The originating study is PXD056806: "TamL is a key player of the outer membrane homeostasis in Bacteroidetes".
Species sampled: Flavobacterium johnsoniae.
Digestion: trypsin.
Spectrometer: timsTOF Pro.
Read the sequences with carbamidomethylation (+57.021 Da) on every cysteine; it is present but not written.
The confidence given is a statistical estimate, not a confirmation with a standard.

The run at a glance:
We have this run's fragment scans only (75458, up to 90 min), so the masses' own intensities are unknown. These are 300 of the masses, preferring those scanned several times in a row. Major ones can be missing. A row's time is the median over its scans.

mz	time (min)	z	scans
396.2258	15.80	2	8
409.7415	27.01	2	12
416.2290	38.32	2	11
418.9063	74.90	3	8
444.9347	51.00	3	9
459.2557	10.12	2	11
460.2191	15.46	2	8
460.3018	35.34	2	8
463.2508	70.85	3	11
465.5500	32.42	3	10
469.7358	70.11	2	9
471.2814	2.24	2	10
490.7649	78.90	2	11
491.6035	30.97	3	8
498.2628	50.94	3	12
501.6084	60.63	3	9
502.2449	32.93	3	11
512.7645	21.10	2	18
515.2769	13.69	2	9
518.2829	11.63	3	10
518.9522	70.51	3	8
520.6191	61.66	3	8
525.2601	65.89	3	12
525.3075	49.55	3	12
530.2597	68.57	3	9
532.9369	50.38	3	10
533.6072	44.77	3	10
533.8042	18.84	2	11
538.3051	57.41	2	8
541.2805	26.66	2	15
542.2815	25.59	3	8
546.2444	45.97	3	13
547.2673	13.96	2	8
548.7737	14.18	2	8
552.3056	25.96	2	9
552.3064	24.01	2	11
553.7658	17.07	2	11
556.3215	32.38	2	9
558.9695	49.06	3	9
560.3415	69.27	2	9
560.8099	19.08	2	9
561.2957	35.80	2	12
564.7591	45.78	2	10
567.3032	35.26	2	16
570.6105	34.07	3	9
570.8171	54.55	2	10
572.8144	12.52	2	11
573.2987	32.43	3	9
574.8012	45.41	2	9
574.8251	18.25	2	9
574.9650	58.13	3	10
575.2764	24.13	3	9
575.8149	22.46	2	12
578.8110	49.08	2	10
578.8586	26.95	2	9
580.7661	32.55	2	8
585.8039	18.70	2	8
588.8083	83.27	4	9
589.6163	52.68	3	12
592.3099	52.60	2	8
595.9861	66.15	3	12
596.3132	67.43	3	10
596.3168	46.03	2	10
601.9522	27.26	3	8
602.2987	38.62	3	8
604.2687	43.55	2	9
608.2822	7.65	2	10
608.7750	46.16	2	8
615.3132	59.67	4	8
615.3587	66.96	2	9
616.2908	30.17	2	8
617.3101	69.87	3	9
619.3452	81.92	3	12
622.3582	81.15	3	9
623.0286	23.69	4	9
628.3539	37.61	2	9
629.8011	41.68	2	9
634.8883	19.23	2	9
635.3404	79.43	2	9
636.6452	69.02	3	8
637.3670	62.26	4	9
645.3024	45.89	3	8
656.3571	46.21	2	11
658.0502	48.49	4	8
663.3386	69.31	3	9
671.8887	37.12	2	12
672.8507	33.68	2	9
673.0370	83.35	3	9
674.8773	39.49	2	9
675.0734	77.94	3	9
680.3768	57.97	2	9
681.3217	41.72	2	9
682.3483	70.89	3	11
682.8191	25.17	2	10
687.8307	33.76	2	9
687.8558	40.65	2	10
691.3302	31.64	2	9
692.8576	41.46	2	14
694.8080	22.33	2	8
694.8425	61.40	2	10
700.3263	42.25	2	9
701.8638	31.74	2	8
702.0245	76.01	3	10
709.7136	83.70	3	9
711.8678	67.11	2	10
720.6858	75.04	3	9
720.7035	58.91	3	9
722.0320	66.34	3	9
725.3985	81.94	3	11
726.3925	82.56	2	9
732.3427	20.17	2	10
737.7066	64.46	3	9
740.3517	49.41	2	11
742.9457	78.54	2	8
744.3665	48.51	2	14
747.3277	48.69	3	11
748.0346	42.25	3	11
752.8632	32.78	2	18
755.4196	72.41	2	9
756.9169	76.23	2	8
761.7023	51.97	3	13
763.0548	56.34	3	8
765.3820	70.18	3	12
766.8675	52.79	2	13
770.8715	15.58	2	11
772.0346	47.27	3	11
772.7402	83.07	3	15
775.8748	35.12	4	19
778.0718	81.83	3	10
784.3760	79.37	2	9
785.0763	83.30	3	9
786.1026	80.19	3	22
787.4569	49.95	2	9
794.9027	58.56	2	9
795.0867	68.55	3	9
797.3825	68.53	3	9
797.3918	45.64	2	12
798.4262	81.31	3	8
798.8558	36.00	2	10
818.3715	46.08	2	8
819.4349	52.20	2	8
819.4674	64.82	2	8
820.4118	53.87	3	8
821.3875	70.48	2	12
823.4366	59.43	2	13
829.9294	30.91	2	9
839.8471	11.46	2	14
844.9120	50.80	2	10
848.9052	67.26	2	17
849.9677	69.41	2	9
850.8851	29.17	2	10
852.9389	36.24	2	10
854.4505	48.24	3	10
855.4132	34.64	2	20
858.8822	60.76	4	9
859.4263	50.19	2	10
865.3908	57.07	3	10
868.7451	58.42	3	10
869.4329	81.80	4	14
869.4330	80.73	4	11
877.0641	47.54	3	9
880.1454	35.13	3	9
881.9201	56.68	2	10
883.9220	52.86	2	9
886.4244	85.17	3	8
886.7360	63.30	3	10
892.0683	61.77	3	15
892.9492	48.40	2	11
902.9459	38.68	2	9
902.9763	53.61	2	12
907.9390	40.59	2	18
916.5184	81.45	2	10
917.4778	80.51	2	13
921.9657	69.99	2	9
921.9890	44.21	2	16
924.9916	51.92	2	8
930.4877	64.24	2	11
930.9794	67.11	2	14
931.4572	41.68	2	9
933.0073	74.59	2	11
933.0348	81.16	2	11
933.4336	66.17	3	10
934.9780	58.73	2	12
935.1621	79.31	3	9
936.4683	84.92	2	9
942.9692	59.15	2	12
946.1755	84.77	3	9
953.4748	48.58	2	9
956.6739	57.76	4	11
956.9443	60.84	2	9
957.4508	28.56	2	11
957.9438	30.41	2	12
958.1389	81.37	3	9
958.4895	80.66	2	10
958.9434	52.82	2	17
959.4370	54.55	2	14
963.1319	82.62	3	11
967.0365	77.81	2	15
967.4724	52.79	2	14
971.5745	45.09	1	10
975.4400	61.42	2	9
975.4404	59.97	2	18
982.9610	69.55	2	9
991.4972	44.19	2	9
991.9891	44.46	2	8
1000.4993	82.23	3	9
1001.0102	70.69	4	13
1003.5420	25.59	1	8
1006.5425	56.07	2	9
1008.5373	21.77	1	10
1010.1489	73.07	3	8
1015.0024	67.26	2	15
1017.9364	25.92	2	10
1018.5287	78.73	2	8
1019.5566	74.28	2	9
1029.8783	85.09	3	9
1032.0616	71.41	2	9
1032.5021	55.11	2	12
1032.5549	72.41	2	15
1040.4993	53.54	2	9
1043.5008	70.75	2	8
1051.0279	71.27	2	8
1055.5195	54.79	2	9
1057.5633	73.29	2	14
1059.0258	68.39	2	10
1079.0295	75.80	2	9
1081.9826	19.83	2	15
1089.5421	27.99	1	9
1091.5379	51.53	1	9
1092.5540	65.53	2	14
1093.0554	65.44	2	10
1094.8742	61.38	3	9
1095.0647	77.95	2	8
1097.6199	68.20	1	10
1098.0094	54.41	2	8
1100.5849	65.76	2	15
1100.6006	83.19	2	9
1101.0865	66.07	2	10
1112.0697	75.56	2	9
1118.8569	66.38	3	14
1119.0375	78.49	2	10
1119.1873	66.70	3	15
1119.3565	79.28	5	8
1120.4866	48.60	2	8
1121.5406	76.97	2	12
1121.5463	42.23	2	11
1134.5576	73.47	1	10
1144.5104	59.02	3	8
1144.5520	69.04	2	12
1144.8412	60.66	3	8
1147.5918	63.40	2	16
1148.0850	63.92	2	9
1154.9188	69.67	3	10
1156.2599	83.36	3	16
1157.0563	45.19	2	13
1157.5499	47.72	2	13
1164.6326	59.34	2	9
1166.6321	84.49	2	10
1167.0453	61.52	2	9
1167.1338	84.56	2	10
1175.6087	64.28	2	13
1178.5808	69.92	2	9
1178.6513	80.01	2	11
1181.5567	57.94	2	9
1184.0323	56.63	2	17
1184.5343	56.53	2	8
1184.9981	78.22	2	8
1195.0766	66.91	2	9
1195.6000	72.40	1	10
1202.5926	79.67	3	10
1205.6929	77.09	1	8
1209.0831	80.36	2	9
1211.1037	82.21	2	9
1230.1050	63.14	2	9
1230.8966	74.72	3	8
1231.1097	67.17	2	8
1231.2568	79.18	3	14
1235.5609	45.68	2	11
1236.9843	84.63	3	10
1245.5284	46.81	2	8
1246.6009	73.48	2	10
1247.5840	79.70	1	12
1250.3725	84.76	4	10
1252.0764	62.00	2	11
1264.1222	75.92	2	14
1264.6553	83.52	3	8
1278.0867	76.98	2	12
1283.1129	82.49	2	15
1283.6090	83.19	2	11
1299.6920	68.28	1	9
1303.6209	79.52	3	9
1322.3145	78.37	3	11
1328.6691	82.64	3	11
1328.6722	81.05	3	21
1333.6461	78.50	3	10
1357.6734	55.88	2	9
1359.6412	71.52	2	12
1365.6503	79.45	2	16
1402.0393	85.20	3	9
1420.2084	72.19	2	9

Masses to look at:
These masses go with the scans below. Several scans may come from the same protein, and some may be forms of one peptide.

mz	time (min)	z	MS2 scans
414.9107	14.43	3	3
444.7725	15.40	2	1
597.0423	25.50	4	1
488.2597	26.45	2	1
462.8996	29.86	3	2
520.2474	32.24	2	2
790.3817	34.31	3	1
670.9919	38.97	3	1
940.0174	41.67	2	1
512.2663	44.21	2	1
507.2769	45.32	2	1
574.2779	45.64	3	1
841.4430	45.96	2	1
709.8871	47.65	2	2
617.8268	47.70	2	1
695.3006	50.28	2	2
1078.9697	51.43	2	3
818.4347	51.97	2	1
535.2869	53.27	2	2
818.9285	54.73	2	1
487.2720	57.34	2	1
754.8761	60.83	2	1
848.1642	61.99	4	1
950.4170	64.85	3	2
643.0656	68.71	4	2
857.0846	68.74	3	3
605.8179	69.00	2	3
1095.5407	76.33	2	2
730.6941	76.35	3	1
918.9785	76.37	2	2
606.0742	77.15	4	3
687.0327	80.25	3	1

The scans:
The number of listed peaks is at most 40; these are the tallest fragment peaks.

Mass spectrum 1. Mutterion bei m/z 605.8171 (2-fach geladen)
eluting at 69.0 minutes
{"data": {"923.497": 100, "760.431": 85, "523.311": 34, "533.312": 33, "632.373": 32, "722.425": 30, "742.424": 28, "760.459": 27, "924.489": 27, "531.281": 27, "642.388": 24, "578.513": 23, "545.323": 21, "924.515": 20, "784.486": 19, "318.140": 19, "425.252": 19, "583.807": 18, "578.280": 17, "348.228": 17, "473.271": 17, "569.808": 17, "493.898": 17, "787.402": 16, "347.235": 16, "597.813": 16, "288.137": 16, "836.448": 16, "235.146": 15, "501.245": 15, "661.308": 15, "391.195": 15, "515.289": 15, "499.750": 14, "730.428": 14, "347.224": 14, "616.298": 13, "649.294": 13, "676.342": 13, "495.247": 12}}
Explained peaks: 288.137 = b3, 347.224 = y3, 391.195 = int. VYQ, 501.245 = int. QVWS, 515.289 = y4-H2O, 533.312 = y4, 632.373 = y5, 742.424 = y6-H2O, 760.431 = y6, 923.497 = y7
Peptide call: GMVYQVWSLK (0.99)
Protein: Anti-sigma-K factor rskA (SAMN05444388_11035, A0A1M6TXM9)

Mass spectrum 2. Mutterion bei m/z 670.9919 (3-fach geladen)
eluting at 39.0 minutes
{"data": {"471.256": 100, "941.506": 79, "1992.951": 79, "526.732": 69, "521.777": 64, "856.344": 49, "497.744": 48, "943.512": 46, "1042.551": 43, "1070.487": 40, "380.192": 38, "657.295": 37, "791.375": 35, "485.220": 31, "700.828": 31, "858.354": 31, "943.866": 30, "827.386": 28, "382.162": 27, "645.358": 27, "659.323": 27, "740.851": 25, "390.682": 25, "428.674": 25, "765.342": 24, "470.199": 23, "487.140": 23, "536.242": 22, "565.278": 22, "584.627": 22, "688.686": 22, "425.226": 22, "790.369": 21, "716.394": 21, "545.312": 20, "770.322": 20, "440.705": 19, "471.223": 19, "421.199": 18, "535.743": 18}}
Explained peaks: 380.192 = b3, 428.674 = b7++, 471.256 = y8++, 485.220 = b8++, 521.777 = y9++, 526.732 = b9-H2O++, 535.743 = b9++, 536.242 = b9++ isotope, 565.278 = b5, 645.358 = y5, 716.394 = y6, 856.344 = b7, 941.506 = y8, 1042.551 = y9, 1070.487 = b9
Peptide call: ELHGQCMITPQAQQEIK (0.90)
Protein: Aconitase (SAMN05444388_11335, A0A1M5U7Q9)

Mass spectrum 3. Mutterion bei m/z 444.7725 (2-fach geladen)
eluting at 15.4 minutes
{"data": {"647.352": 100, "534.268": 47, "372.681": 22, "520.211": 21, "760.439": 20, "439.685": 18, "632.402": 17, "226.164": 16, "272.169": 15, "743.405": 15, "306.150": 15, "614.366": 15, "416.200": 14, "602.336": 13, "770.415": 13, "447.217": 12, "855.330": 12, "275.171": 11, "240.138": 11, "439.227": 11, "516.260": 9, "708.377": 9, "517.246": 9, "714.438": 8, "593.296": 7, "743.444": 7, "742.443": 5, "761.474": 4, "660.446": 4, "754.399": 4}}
Explained peaks: 275.171 = y2, 516.260 = y4-H2O, 517.246 = y4-NH3, 534.268 = y4, 614.366 = b5, 647.352 = y5, 743.405 = y6-NH3, 760.439 = y6
Peptide call: KLLQMQK (0.99)
Protein: Candidate esterase Carbohydrate esterase family 4 (Fjoh_3917, A5FCZ8)

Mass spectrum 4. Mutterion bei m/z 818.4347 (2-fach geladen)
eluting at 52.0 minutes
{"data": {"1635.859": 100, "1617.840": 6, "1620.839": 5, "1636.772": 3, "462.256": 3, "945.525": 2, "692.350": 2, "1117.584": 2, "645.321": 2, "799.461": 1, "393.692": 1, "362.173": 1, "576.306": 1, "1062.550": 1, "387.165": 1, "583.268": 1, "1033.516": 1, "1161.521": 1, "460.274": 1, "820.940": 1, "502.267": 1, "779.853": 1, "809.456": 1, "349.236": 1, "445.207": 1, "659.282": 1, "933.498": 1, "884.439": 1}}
Explained peaks: 462.256 = y4, 502.267 = b4-NH3, 645.321 = b11++, 799.461 = y7-H2O, 945.525 = y8, 1635.859 = prec
Peptide call: KLYNGDQELIDISK (0.90)
Protein: Aconitase (SAMN05444388_11335, A0A1M5U7Q9)

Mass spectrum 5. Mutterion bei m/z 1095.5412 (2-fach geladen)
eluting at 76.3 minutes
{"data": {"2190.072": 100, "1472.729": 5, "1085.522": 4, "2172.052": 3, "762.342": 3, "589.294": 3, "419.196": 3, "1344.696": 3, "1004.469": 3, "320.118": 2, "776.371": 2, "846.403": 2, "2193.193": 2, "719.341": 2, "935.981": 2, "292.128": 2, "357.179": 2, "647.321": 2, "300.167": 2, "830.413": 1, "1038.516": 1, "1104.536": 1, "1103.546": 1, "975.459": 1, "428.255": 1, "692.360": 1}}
Explained peaks: 292.128 = a3, 320.118 = b3, 357.179 = int. LGEG, 419.196 = b4, 589.294 = b6, 647.321 = y5, 762.342 = y6, 846.403 = b9, 935.981 = y18++, 1004.469 = y8, 1085.522 = y9-H2O, 1103.546 = y9, 1344.696 = y12, 1472.729 = y14, 2190.072 = prec
Peptide call: DGFVLGEGAGALVLEDYEHAK (0.90)
Protein: 3-oxoacyl-[acyl-carrier-protein] synthase 2 (SAMN05444388_101803, A0A1M5HCY0)

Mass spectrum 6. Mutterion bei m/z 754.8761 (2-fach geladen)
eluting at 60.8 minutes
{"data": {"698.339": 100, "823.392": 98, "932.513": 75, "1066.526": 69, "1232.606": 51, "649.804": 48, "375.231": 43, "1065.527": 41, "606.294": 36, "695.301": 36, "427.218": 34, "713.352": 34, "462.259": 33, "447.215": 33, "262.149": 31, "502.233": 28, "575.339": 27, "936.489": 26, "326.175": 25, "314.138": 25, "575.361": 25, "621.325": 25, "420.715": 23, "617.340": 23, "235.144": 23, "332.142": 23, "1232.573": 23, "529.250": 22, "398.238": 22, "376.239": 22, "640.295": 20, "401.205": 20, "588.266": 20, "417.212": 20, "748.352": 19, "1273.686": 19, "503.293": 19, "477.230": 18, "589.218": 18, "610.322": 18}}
Explained peaks: 462.259 = y4, 575.339 = y5, 698.339 = y12++, 1232.606 = y11
Peptide call: LYN[+0.9840]GDQELIDISK (0.60); else LYNGDQ[+0.9840]ELIDISK (0.05)
Localization is not certain.
Protein: Aconitase (SAMN05444388_11335, A0A1M5U7Q9), if the peptide is right

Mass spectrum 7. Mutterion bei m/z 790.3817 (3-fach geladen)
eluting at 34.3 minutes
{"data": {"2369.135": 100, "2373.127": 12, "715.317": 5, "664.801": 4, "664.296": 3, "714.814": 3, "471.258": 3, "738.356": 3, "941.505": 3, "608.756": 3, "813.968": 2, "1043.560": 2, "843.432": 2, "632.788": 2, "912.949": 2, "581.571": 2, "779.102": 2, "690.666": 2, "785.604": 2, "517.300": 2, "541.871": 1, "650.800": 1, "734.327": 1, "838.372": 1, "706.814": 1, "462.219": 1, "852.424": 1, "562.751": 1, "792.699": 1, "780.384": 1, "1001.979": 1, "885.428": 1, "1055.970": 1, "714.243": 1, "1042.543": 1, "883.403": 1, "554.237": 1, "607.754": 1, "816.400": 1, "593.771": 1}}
Compared with scan 2, the neutral mass is about 358.17 Da heavier. The peaks in common include that scan's y8, y8++ and y9. Shifted by that mass, divided by the ion's charge: scan 2's b3 to 738.356 (b6 here), b7++ to 607.754 (b10++ here), b8++ to 664.296 (b11++ here), b9++ to 714.814 (b12++ here).
Explained peaks: 462.219 = b8++, 471.258 = y8++, 517.300 = y4, 607.754 = b10++, 664.296 = b11++, 664.801 = b11++ isotope, 714.814 = b12++, 715.317 = b12++ isotope, 738.356 = b6, 816.400 = y14++, 941.505 = y8, 1042.543 = y9, 2369.135 = prec
Peptide call: SDRELHGQCMITPQAQQEIK (0.90)
Protein: Aconitase (SAMN05444388_11335, A0A1M5U7Q9)

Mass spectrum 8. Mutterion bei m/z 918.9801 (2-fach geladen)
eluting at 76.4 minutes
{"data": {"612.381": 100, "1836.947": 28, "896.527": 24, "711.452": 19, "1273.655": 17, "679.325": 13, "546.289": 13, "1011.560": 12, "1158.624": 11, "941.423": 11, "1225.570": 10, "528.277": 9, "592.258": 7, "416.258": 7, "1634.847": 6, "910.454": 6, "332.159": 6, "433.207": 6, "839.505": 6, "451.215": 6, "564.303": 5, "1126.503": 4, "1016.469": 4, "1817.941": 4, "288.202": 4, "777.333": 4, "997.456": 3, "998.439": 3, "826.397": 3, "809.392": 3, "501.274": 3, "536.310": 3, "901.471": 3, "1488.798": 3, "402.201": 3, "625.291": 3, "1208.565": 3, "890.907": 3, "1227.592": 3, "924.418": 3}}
Explained peaks: 288.202 = y2, 332.159 = b3-H2O, 416.258 = y3, 433.207 = b4-H2O, 451.215 = b4, 536.310 = a5, 546.289 = b5-H2O, 564.303 = b5, 612.381 = y5, 679.325 = b6, 711.452 = y6, 826.397 = b7, 839.505 = y7, 896.527 = y8, 910.454 = prec-NH3++, 941.423 = b8, 998.439 = b9, 1011.560 = y9, 1126.503 = b10, 1158.624 = y10, 1225.570 = b11, 1273.655 = y11, 1634.847 = y14, 1836.947 = prec
Peptide call: TTFTLDFDGQVPVQIR (0.99)
Protein: Peptidase family M1, membrane alanine aminopeptidase (Fjoh_1191, A5FKP8)

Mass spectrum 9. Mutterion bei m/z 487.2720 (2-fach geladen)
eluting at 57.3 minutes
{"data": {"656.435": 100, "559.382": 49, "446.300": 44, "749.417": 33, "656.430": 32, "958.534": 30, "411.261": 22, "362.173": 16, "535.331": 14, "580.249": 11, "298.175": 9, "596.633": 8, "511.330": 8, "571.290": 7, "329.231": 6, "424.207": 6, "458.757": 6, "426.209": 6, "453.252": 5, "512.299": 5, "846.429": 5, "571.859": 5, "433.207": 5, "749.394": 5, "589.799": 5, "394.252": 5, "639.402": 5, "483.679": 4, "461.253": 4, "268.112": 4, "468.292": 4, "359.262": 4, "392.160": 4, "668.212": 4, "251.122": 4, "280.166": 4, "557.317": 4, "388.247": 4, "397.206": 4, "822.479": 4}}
Explained peaks: 280.166 = int. PIS-H2O, 298.175 = int. PIS, 359.262 = y3, 411.261 = int. PISL, 446.300 = y4, 559.382 = y5, 639.402 = y6-NH3, 656.435 = y6
Peptide call: EGMPISLVK (0.99)
Protein: Large ribosomal subunit assembly factor BipA (bipA, A0A1M5JGF5)

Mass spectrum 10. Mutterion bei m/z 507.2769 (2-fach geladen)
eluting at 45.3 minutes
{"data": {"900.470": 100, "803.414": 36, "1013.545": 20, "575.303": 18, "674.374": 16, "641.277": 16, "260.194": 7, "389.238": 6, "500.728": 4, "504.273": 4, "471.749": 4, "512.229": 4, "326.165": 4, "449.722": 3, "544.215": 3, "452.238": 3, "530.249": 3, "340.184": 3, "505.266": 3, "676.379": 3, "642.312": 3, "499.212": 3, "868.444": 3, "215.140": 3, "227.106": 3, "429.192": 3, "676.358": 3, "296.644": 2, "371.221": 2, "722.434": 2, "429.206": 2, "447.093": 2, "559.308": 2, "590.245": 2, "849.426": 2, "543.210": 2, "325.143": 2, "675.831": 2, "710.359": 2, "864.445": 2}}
Explained peaks: 260.194 = y2, 340.184 = b3, 389.238 = y3, 504.273 = y4, 575.303 = y5, 641.277 = int. PEVADE, 674.374 = y6, 803.414 = y7, 849.426 = b8-H2O, 900.470 = y8, 1013.545 = prec
Peptide call: LPEVADEIK (0.99)
Protein: Aconitase (SAMN05444388_11335, A0A1M5U7Q9)

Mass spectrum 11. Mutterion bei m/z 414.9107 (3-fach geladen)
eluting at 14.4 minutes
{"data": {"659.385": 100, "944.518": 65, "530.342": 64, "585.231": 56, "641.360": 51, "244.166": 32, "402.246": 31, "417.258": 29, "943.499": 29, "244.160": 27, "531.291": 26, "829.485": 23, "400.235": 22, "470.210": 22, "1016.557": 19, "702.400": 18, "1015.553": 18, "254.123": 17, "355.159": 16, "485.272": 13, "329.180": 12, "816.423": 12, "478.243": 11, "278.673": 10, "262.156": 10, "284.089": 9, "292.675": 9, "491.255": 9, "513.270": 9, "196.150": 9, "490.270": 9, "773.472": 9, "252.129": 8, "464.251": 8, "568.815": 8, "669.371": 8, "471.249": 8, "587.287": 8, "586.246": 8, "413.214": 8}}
Explained peaks: 292.675 = b6++, 400.235 = y3-NH3, 417.258 = y3, 464.251 = y8-NH3++, 530.342 = y4, 659.385 = y5, 829.485 = y7, 944.518 = y8, 1015.553 = y9, 1016.557 = y9 isotope
Peptide call: VKAN[+0.9840]GIELNRK (0.99)
Protein: Large ribosomal subunit protein bL20 (rplT, A5FP04)

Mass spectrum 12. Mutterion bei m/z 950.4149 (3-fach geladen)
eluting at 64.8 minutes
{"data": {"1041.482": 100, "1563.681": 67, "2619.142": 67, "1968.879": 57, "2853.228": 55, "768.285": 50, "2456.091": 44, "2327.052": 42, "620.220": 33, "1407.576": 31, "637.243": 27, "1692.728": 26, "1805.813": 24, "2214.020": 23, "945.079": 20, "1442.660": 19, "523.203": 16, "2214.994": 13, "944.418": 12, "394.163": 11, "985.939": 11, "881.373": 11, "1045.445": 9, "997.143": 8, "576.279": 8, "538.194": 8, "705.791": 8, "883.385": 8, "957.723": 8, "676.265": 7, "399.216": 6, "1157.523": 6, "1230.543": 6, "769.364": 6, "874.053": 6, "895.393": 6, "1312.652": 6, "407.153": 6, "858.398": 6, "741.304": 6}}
Explained peaks: 394.163 = b3, 523.203 = b4, 538.194 = int. YENM, 620.220 = b5-NH3, 637.243 = b5, 768.285 = b6, 881.373 = b7, 944.418 = prec-H2O+++, 1041.482 = y17++, 1157.523 = b9, 1407.576 = y12, 1442.660 = b11, 1563.681 = y13, 1692.728 = y14, 1805.813 = y15, 1968.879 = y16, 2327.052 = y19, 2456.091 = y20, 2619.142 = y21
Peptide call: TEYENMLYLERPGCNLCMGNQEK (0.90)
Protein: Aconitase (SAMN05444388_11335, A0A1M5U7Q9)

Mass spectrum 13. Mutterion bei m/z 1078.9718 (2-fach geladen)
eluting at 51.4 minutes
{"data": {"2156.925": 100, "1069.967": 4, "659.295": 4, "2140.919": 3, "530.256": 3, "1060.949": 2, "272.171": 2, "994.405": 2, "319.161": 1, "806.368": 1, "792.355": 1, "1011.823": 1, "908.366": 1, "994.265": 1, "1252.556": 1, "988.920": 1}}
Explained peaks: 272.171 = y2, 530.256 = y4, 659.295 = y5, 792.355 = b7, 806.368 = y6, 994.405 = b9, 1069.967 = prec-H2O++, 2156.925 = prec
Peptide call: IYGSQENDSEIDFEEEPR (0.90)
Protein: Regulatory protein, Fis family (SAMN05444388_10148, A0A1M5FQ55)

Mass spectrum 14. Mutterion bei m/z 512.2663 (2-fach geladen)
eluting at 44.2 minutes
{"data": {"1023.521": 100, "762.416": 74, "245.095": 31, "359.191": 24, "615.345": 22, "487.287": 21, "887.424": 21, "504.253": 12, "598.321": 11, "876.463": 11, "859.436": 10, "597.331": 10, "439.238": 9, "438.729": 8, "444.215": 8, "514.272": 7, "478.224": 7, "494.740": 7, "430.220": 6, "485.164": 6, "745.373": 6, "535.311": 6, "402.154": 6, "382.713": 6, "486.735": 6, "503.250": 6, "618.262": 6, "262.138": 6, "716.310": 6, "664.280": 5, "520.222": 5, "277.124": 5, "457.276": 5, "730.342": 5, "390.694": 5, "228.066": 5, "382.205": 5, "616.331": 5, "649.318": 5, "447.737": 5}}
Explained peaks: nothing assigned
Peptide call: unassigned

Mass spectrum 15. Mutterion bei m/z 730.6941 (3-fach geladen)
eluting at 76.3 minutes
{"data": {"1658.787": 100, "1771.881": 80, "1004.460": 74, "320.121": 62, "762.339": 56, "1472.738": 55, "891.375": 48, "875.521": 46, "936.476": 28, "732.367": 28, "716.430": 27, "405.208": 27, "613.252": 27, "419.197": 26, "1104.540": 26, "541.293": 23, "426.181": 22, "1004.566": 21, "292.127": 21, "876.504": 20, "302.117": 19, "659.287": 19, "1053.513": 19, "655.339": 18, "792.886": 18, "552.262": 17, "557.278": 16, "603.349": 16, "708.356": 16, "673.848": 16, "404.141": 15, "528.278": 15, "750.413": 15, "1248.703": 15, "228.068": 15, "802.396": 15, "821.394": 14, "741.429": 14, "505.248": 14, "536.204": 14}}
The same neutral mass as scan 5, in a different charge state and at about the same time. Recurring here: scan 5's b3, b4, y6, y8 and y14.
Explained peaks: 292.127 = a3, 302.117 = b3-H2O, 320.121 = b3, 419.197 = b4, 552.262 = y9++, 708.356 = y13++, 762.339 = y6, 792.886 = y15-NH3++, 821.394 = y16-NH3++, 891.375 = y7, 1004.460 = y8, 1472.738 = y14, 1658.787 = y16, 1771.881 = y17
Peptide call: DGFVLGEGAGALVLEDYEHAK (0.90)
Protein: 3-oxoacyl-[acyl-carrier-protein] synthase 2 (SAMN05444388_101803, A0A1M5HCY0)

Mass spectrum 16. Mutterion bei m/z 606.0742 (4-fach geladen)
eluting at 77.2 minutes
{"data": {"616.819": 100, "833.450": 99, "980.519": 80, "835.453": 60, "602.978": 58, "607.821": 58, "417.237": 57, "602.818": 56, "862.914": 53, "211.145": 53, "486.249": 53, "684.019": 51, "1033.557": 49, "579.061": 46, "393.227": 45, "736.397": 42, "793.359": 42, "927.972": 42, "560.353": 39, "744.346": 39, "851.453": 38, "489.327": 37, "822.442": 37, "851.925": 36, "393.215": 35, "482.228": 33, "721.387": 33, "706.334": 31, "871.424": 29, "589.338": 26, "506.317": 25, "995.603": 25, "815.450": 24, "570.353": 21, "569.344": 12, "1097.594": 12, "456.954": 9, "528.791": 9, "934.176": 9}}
Explained peaks: 211.145 = b2, 393.227 = y3, 417.237 = y7++, 506.317 = y4, 589.338 = y5-H2O, 721.387 = b13++, 736.397 = y6, 744.346 = y13-NH3++, 815.450 = y7-H2O, 833.450 = y7, 980.519 = y8
Peptide call: IPFPLLHVDTGHNFPETIAFR (0.90)
Protein: Sulfate adenylyltransferase subunit 2 (Fjoh_1502, A5FJT4)

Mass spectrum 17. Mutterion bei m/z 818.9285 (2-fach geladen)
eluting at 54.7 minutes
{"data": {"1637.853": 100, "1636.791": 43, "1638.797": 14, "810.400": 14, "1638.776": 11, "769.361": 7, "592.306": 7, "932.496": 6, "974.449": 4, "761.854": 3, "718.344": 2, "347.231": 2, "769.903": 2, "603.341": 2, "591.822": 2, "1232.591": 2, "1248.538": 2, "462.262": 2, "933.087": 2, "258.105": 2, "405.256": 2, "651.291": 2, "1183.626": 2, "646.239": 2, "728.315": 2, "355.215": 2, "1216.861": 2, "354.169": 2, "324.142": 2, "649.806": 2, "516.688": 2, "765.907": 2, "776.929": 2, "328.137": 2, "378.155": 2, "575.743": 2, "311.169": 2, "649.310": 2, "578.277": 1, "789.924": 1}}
Explained peaks: nothing assigned
Peptide call: unknown

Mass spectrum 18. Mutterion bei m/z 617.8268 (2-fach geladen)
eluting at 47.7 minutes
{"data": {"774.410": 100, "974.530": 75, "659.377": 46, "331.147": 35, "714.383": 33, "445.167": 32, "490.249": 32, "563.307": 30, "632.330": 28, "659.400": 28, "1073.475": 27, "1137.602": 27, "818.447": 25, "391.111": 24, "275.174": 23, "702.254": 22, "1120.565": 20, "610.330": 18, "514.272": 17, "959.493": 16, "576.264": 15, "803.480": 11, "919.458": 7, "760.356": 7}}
Explained peaks: 576.264 = b5, 659.377 = y5, 774.410 = y6, 974.530 = y8, 1120.565 = y9-NH3, 1137.602 = y9
Peptide call: PYSIDKLQDR (0.80)
Protein: Large ribosomal subunit assembly factor BipA (bipA, A0A1M5JGF5), if the peptide is right

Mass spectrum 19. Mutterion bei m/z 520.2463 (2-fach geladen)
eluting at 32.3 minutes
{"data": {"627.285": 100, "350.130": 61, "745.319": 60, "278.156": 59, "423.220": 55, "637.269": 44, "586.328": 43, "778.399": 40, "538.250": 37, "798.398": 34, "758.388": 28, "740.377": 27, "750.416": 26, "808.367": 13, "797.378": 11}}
Explained peaks: 278.156 = y2, 627.285 = y5, 740.377 = y6, 745.319 = b7-NH3, 797.378 = y7
Peptide call: QNGIDAYMK (0.99)
Protein: Candidate esterase Carbohydrate esterase family 4 (Fjoh_3917, A5FCZ8)

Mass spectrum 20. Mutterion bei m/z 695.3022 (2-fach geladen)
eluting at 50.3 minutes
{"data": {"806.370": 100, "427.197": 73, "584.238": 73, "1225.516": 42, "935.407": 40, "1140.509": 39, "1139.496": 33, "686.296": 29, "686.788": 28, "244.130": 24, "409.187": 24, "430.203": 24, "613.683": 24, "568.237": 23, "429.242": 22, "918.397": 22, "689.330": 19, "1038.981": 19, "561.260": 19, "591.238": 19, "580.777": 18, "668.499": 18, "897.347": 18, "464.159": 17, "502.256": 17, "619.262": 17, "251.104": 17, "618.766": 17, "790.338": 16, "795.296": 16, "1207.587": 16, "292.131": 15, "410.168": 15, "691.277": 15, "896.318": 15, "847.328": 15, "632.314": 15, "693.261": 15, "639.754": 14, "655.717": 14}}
Explained peaks: 251.104 = b2, 292.131 = int. SGF, 429.242 = y4, 584.238 = b5, 686.296 = prec-H2O++, 686.788 = prec-NH3++, 806.370 = y7, 918.397 = y8-NH3, 935.407 = y8, 1139.496 = y10, 1140.509 = y10 isotope
Peptide call: YSGFEFDDNAPK (0.90)
Protein: Aconitase (SAMN05444388_11335, A0A1M5U7Q9)

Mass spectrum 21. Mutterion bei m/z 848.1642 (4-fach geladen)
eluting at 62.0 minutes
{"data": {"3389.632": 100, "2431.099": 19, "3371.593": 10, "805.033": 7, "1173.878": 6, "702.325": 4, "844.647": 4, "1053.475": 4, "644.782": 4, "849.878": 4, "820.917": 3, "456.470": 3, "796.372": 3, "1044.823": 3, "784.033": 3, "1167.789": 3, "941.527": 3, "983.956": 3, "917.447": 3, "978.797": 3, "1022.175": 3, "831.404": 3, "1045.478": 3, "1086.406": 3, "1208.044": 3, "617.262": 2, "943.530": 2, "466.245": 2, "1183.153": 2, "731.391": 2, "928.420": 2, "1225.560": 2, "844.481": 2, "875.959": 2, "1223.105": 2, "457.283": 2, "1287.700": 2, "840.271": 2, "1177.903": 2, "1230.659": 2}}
Explained peaks: 457.283 = b4, 731.391 = y7, 831.404 = b8, 844.481 = y8, 928.420 = b9-NH3, 941.527 = y9, 1223.105 = y23++, 1230.659 = y12, 1287.700 = y13, 2431.099 = b23-H2O, 3389.632 = prec
Peptide call: NTLKDAGMNPEDVDHINTHGTSTPLGDVAELK (0.90)
Protein: 3-oxoacyl-[acyl-carrier-protein] synthase 2 (SAMN05444388_101803, A0A1M5HCY0)

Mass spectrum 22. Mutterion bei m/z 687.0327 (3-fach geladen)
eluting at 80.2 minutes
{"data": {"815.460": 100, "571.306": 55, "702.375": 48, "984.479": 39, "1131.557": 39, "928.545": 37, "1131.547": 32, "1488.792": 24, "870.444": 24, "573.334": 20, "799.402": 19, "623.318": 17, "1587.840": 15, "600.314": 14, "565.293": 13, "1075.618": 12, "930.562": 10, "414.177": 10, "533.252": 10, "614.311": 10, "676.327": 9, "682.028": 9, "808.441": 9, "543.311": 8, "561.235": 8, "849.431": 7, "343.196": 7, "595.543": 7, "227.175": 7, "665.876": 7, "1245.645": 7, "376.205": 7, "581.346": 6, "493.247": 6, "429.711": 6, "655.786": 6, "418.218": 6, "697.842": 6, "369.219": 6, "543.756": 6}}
Explained peaks: 227.175 = int. IL, 414.177 = int. PMAN, 543.311 = a5, 571.306 = b5, 573.334 = y5, 614.311 = b11-NH3++, 702.375 = y6, 799.402 = b7, 815.460 = y7, 870.444 = b8, 928.545 = y8, 984.479 = b9, 1075.618 = y9, 1131.547 = b10, 1488.792 = y13, 1587.840 = y14
Peptide call: KDDIVPMANFILENIAQK (0.99)
Protein: Two component, sigma54 specific, transcriptional regulator, Fis family (Fjoh_1332, A5FKA4)

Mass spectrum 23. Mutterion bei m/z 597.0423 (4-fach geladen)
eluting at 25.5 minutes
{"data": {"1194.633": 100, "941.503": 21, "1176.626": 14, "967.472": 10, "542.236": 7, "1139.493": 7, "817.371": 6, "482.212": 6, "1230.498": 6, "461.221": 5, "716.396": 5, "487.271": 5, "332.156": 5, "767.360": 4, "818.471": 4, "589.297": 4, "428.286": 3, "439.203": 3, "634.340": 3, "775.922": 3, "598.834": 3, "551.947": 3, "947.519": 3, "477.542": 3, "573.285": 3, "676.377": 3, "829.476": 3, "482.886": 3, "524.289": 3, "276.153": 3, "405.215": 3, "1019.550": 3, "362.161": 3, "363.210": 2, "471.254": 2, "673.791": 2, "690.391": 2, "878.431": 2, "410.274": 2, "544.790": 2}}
Compared with scan 2, this peptide measures about 374.19 Da heavier. Shared peaks include scan 2's y6, y8 and y8++.
Explained peaks: 471.254 = y8++, 482.212 = b12+++, 542.236 = b9++, 716.396 = y6, 941.503 = y8, 1230.498 = b10
Peptide call: SDRELHGQCM[+15.9949]ITPQAQQEIK (0.60)
Protein: Aconitase (SAMN05444388_11335, A0A1M5U7Q9), if the peptide is right

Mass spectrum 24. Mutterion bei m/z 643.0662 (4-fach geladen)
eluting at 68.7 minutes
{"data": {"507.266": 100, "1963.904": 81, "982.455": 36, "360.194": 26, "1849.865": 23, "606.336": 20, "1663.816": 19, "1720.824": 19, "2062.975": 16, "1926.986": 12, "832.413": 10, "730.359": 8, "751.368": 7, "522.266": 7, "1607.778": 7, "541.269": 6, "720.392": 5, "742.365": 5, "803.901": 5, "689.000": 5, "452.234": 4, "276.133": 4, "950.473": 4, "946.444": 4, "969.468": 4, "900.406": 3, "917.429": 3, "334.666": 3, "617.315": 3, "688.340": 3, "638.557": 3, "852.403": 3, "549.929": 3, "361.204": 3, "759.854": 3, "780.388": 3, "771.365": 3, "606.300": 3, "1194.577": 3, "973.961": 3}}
Explained peaks: 276.133 = int. QF, 360.194 = y3, 507.266 = y4, 522.266 = b5, 541.269 = b10++, 606.336 = y5, 638.557 = prec-H2O++++, 688.340 = y12++, 720.392 = y6, 730.359 = b13++, 751.368 = b7, 803.901 = b14++, 832.413 = b15++, 852.403 = b16-NH3++, 946.444 = y9-NH3, 950.473 = b9, 973.961 = y17++, 982.455 = b18++, 1194.577 = b11, 1663.816 = b15, 1720.824 = b16, 1849.865 = b17, 1963.904 = b18, 2062.975 = b19
Peptide call: DVVHATQAQMLHQFGGENVFQGR (0.99)
Protein: Aconitase (SAMN05444388_11335, A0A1M5U7Q9)

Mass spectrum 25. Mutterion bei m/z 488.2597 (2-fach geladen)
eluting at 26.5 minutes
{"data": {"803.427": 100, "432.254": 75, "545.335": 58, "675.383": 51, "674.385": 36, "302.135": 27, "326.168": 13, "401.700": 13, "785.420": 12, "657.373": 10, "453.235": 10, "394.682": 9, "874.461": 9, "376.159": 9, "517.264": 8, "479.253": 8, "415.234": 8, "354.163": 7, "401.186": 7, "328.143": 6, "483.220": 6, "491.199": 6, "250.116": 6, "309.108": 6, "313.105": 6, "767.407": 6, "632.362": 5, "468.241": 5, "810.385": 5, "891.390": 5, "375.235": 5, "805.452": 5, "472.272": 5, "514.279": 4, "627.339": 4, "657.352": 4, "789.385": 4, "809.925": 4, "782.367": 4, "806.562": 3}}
Explained peaks: 302.135 = b3, 375.235 = y3, 415.234 = y4-NH3, 432.254 = y4, 479.253 = prec-H2O++, 545.335 = y5, 657.352 = y6-NH3, 674.385 = y6, 785.420 = y7-H2O, 803.427 = y7, 874.461 = y8
Peptide call: TAEELGLSR (0.99)
Protein: Two component, sigma54 specific, transcriptional regulator, Fis family (Fjoh_1332, A5FKA4)

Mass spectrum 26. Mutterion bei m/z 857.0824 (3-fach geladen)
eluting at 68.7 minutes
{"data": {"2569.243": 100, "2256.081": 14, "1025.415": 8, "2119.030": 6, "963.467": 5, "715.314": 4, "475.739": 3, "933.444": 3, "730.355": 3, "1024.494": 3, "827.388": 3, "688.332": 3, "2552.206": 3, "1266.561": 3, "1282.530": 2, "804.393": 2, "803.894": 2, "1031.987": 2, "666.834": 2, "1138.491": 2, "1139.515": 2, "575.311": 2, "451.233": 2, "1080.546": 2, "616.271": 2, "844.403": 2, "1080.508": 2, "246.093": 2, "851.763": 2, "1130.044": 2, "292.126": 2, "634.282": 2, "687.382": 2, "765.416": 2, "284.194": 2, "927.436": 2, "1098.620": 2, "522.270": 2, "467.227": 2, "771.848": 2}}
Same neutral mass as scan 24, at another charge and at about the same time. Shared peaks include that scan's b5, b13++, b14++ and y12++.
Explained peaks: 451.233 = b4, 467.227 = b9-NH3++, 475.739 = b9++, 522.270 = b5, 688.332 = y12++, 730.355 = b13++, 803.894 = b14++, 804.393 = b8-H2O, 933.444 = b9-NH3, 963.467 = y9, 1024.494 = y18++, 1031.987 = b19++, 2119.030 = y19, 2256.081 = y20, 2569.243 = prec
Peptide call: DVVHATQAQMLHQFGGENVFQGR (0.90)
Protein: Aconitase (SAMN05444388_11335, A0A1M5U7Q9)

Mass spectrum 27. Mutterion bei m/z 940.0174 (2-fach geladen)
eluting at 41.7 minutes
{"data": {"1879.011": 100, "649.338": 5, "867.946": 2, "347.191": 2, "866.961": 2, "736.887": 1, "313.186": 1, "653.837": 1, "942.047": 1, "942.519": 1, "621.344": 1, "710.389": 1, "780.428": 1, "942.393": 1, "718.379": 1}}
Explained peaks: 313.186 = b3, 347.191 = y3, 621.344 = a6, 649.338 = b6, 653.837 = b12++, 866.961 = b16++, 1879.011 = prec
Peptide call: ALQAQHPDKSVMLIAEK (0.90)
Protein: Aconitase (SAMN05444388_11335, A0A1M5U7Q9)

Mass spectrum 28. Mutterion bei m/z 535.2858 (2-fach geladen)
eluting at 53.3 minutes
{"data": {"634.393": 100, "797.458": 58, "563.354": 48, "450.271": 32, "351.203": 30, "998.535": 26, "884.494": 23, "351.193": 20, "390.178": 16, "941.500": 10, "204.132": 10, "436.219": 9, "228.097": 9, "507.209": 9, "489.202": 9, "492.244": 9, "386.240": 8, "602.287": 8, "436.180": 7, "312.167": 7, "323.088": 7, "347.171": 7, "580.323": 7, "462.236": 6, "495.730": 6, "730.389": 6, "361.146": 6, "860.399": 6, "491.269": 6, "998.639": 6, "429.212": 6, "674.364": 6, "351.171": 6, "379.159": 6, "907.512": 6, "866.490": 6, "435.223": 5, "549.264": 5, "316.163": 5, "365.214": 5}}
Explained peaks: 204.132 = y2, 351.203 = y3, 379.159 = int. GSYA, 435.223 = int. SYAI, 436.180 = b5, 450.271 = y4, 489.202 = b6-H2O, 563.354 = y5, 602.287 = b7-H2O, 634.393 = y6, 797.458 = y7, 866.490 = y8-H2O, 884.494 = y8, 941.500 = y9, 998.535 = y10
Peptide call: AGGSYAIVFGK (0.99)
Protein: Aconitase (SAMN05444388_11335, A0A1M5U7Q9)

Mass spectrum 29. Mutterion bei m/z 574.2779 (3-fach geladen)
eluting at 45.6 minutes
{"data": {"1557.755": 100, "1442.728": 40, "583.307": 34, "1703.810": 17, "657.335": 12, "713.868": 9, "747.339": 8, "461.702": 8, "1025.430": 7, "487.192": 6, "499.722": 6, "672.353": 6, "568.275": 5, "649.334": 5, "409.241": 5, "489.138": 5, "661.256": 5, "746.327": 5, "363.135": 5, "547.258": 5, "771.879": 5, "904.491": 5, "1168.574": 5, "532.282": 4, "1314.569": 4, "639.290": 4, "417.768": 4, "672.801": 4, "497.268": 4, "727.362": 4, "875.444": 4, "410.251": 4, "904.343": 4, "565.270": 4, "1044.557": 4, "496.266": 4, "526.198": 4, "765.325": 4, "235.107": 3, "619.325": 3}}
Explained peaks: 409.241 = y3, 568.275 = prec-H2O+++, 583.307 = y5, 657.335 = y11++, 661.256 = b5-NH3, 1025.430 = b8, 1442.728 = y12, 1557.755 = y13
Peptide call: YDENRPYSISSYVK (0.90)
Protein: Peptidase family M1, membrane alanine aminopeptidase (Fjoh_1191, A5FKP8)

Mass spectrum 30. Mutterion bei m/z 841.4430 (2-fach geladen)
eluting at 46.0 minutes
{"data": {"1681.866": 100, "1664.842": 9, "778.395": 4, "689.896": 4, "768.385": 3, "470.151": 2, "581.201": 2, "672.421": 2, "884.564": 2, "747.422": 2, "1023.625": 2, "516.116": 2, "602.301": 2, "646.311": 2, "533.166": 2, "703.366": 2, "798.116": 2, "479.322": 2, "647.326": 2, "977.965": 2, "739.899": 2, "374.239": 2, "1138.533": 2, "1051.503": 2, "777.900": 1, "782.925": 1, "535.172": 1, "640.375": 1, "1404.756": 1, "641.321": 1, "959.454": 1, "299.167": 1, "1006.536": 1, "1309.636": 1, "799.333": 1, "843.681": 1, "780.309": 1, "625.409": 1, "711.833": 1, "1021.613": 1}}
Explained peaks: 374.239 = y3, 533.166 = b5, 646.311 = b12-NH3++, 689.896 = y12++, 747.422 = y13++, 768.385 = b14++, 780.309 = b7-H2O, 884.564 = y8, 1021.613 = y9, 1138.533 = b10, 1681.866 = prec
Peptide call: GMDNDKHVLQGLINK (0.90)
Protein: Aconitase (SAMN05444388_11335, A0A1M5U7Q9)

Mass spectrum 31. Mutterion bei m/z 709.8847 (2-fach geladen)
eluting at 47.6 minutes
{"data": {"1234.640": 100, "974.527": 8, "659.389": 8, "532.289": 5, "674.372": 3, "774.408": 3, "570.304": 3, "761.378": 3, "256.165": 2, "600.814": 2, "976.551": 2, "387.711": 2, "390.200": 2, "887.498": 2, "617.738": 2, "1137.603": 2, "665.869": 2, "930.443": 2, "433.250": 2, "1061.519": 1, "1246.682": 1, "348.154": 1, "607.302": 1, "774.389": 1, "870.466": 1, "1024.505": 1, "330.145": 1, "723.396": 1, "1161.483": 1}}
Explained peaks: 387.711 = y6++, 659.389 = y5, 674.372 = y11++, 774.408 = y6, 870.466 = b8-H2O, 887.498 = y7, 974.527 = y8, 1137.603 = y9, 1234.640 = y10
Peptide call: AIPYSIDKLQDR (0.99)
Protein: Large ribosomal subunit assembly factor BipA (bipA, A0A1M5JGF5)

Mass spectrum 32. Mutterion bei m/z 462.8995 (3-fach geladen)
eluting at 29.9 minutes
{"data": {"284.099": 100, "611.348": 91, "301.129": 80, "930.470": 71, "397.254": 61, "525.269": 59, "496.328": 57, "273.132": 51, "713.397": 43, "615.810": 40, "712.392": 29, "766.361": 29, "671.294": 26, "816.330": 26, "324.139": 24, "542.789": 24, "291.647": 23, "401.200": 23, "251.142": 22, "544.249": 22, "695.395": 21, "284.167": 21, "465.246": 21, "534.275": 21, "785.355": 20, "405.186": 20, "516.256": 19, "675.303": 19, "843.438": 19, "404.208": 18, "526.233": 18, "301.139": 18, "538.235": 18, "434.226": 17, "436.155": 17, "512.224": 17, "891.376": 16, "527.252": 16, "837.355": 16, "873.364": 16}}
Explained peaks: 273.132 = int. YH-CO, 284.167 = y2, 301.129 = int. YH, 397.254 = y3, 465.246 = int. DVIH, 496.328 = y4, 516.256 = a5, 525.269 = y9-H2O++, 526.233 = b5-H2O, 534.275 = y9++, 544.249 = b5, 611.348 = y5, 615.810 = y10++, 675.303 = b6, 712.392 = y6, 843.438 = y7, 873.364 = b8-H2O, 891.376 = b8, 930.470 = y8
Peptide call: GVYHSMTDVIHK (0.99)
Protein: Aconitase (SAMN05444388_11335, A0A1M5U7Q9)

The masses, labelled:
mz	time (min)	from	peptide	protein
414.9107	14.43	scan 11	VKAN[+0.9840]GIELNRK	rplT
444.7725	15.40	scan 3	KLLQMQK	Candidate esterase Carbohydrate esterase family 4 (A5FCZ8)
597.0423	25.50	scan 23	SDRELHGQCM[+15.9949]ITPQAQQEIK (uncertain)	Aconitase (A0A1M5U7Q9), if the peptide is right
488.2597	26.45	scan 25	TAEELGLSR	Two component, sigma54 specific, transcriptional regulator, Fis family (A5FKA4)
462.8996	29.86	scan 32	GVYHSMTDVIHK	Aconitase (A0A1M5U7Q9)
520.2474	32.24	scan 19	QNGIDAYMK	Candidate esterase Carbohydrate esterase family 4 (A5FCZ8)
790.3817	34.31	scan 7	SDRELHGQCMITPQAQQEIK	Aconitase (A0A1M5U7Q9)
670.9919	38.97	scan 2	ELHGQCMITPQAQQEIK	Aconitase (A0A1M5U7Q9)
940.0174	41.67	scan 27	ALQAQHPDKSVMLIAEK	Aconitase (A0A1M5U7Q9)
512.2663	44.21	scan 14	unknown	-
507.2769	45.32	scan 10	LPEVADEIK	Aconitase (A0A1M5U7Q9)
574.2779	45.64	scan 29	YDENRPYSISSYVK	Peptidase family M1, membrane alanine aminopeptidase (A5FKP8)
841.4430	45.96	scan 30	GMDNDKHVLQGLINK	Aconitase (A0A1M5U7Q9)
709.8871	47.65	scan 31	AIPYSIDKLQDR	bipA
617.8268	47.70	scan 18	PYSIDKLQDR (uncertain)	bipA, if the peptide is right
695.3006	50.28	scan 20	YSGFEFDDNAPK	Aconitase (A0A1M5U7Q9)
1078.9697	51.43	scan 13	IYGSQENDSEIDFEEEPR	Regulatory protein, Fis family (A0A1M5FQ55)
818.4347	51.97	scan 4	KLYNGDQELIDISK	Aconitase (A0A1M5U7Q9)
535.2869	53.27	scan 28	AGGSYAIVFGK	Aconitase (A0A1M5U7Q9)
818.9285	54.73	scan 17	unknown	-
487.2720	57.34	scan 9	EGMPISLVK	bipA
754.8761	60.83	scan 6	LYN[+0.9840]GDQELIDISK (uncertain)	Aconitase (A0A1M5U7Q9), if the peptide is right
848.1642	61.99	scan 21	NTLKDAGMNPEDVDHINTHGTSTPLGDVAELK	3-oxoacyl-[acyl-carrier-protein] synthase 2 (A0A1M5HCY0)
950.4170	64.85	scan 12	TEYENMLYLERPGCNLCMGNQEK	Aconitase (A0A1M5U7Q9)
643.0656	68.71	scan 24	DVVHATQAQMLHQFGGENVFQGR	Aconitase (A0A1M5U7Q9)
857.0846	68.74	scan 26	DVVHATQAQMLHQFGGENVFQGR	Aconitase (A0A1M5U7Q9)
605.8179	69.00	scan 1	GMVYQVWSLK	Anti-sigma-K factor rskA (A0A1M6TXM9)
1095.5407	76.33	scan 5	DGFVLGEGAGALVLEDYEHAK	3-oxoacyl-[acyl-carrier-protein] synthase 2 (A0A1M5HCY0)
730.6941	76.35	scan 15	DGFVLGEGAGALVLEDYEHAK	3-oxoacyl-[acyl-carrier-protein] synthase 2 (A0A1M5HCY0)
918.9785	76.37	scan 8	TTFTLDFDGQVPVQIR	Peptidase family M1, membrane alanine aminopeptidase (A5FKP8)
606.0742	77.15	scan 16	IPFPLLHVDTGHNFPETIAFR	Sulfate adenylyltransferase subunit 2 (A5FJT4)
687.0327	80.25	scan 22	KDDIVPMANFILENIAQK	Two component, sigma54 specific, transcriptional regulator, Fis family (A5FKA4)

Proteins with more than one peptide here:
- Scans 2, 4, 7, 10, 12, 20, 24, 26, 27, 28, 30 and 32: 11 peptides of Aconitase (SAMN05444388_11335, A0A1M5U7Q9). These scans cover residues 165-173, 199-235, 339-352, 364-374, 506-517, 585-607, 663-677, 811-822 and 827-849 of its 923 residues. Scans 6 and 23 may belong here too.
- Scans 3 and 19: 2 peptides of Candidate esterase Carbohydrate esterase family 4 (Fjoh_3917, A5FCZ8). These scans cover residues 79-85 and 106-114 of its 259 residues.
- Scans 5, 15 and 21: 2 peptides of 3-oxoacyl-[acyl-carrier-protein] synthase 2 (SAMN05444388_101803, A0A1M5HCY0). These scans cover residues 229-249 and 287-318 of its 417 residues.
- Scans 8 and 29: 2 peptides of Peptidase family M1, membrane alanine aminopeptidase (Fjoh_1191, A5FKP8). These scans cover residues 169-184 and 453-466 of its 640 residues.
- Scans 9 and 31: 2 peptides of Large ribosomal subunit assembly factor BipA (bipA, A0A1M5JGF5). These scans cover residues 231-239 and 492-503 of its 598 residues. Scan 18 may belong here too.
- Scans 22 and 25: 2 peptides of Two component, sigma54 specific, transcriptional regulator, Fis family (Fjoh_1332, A5FKA4). These scans cover residues 321-338 and 425-433 of its 447 residues.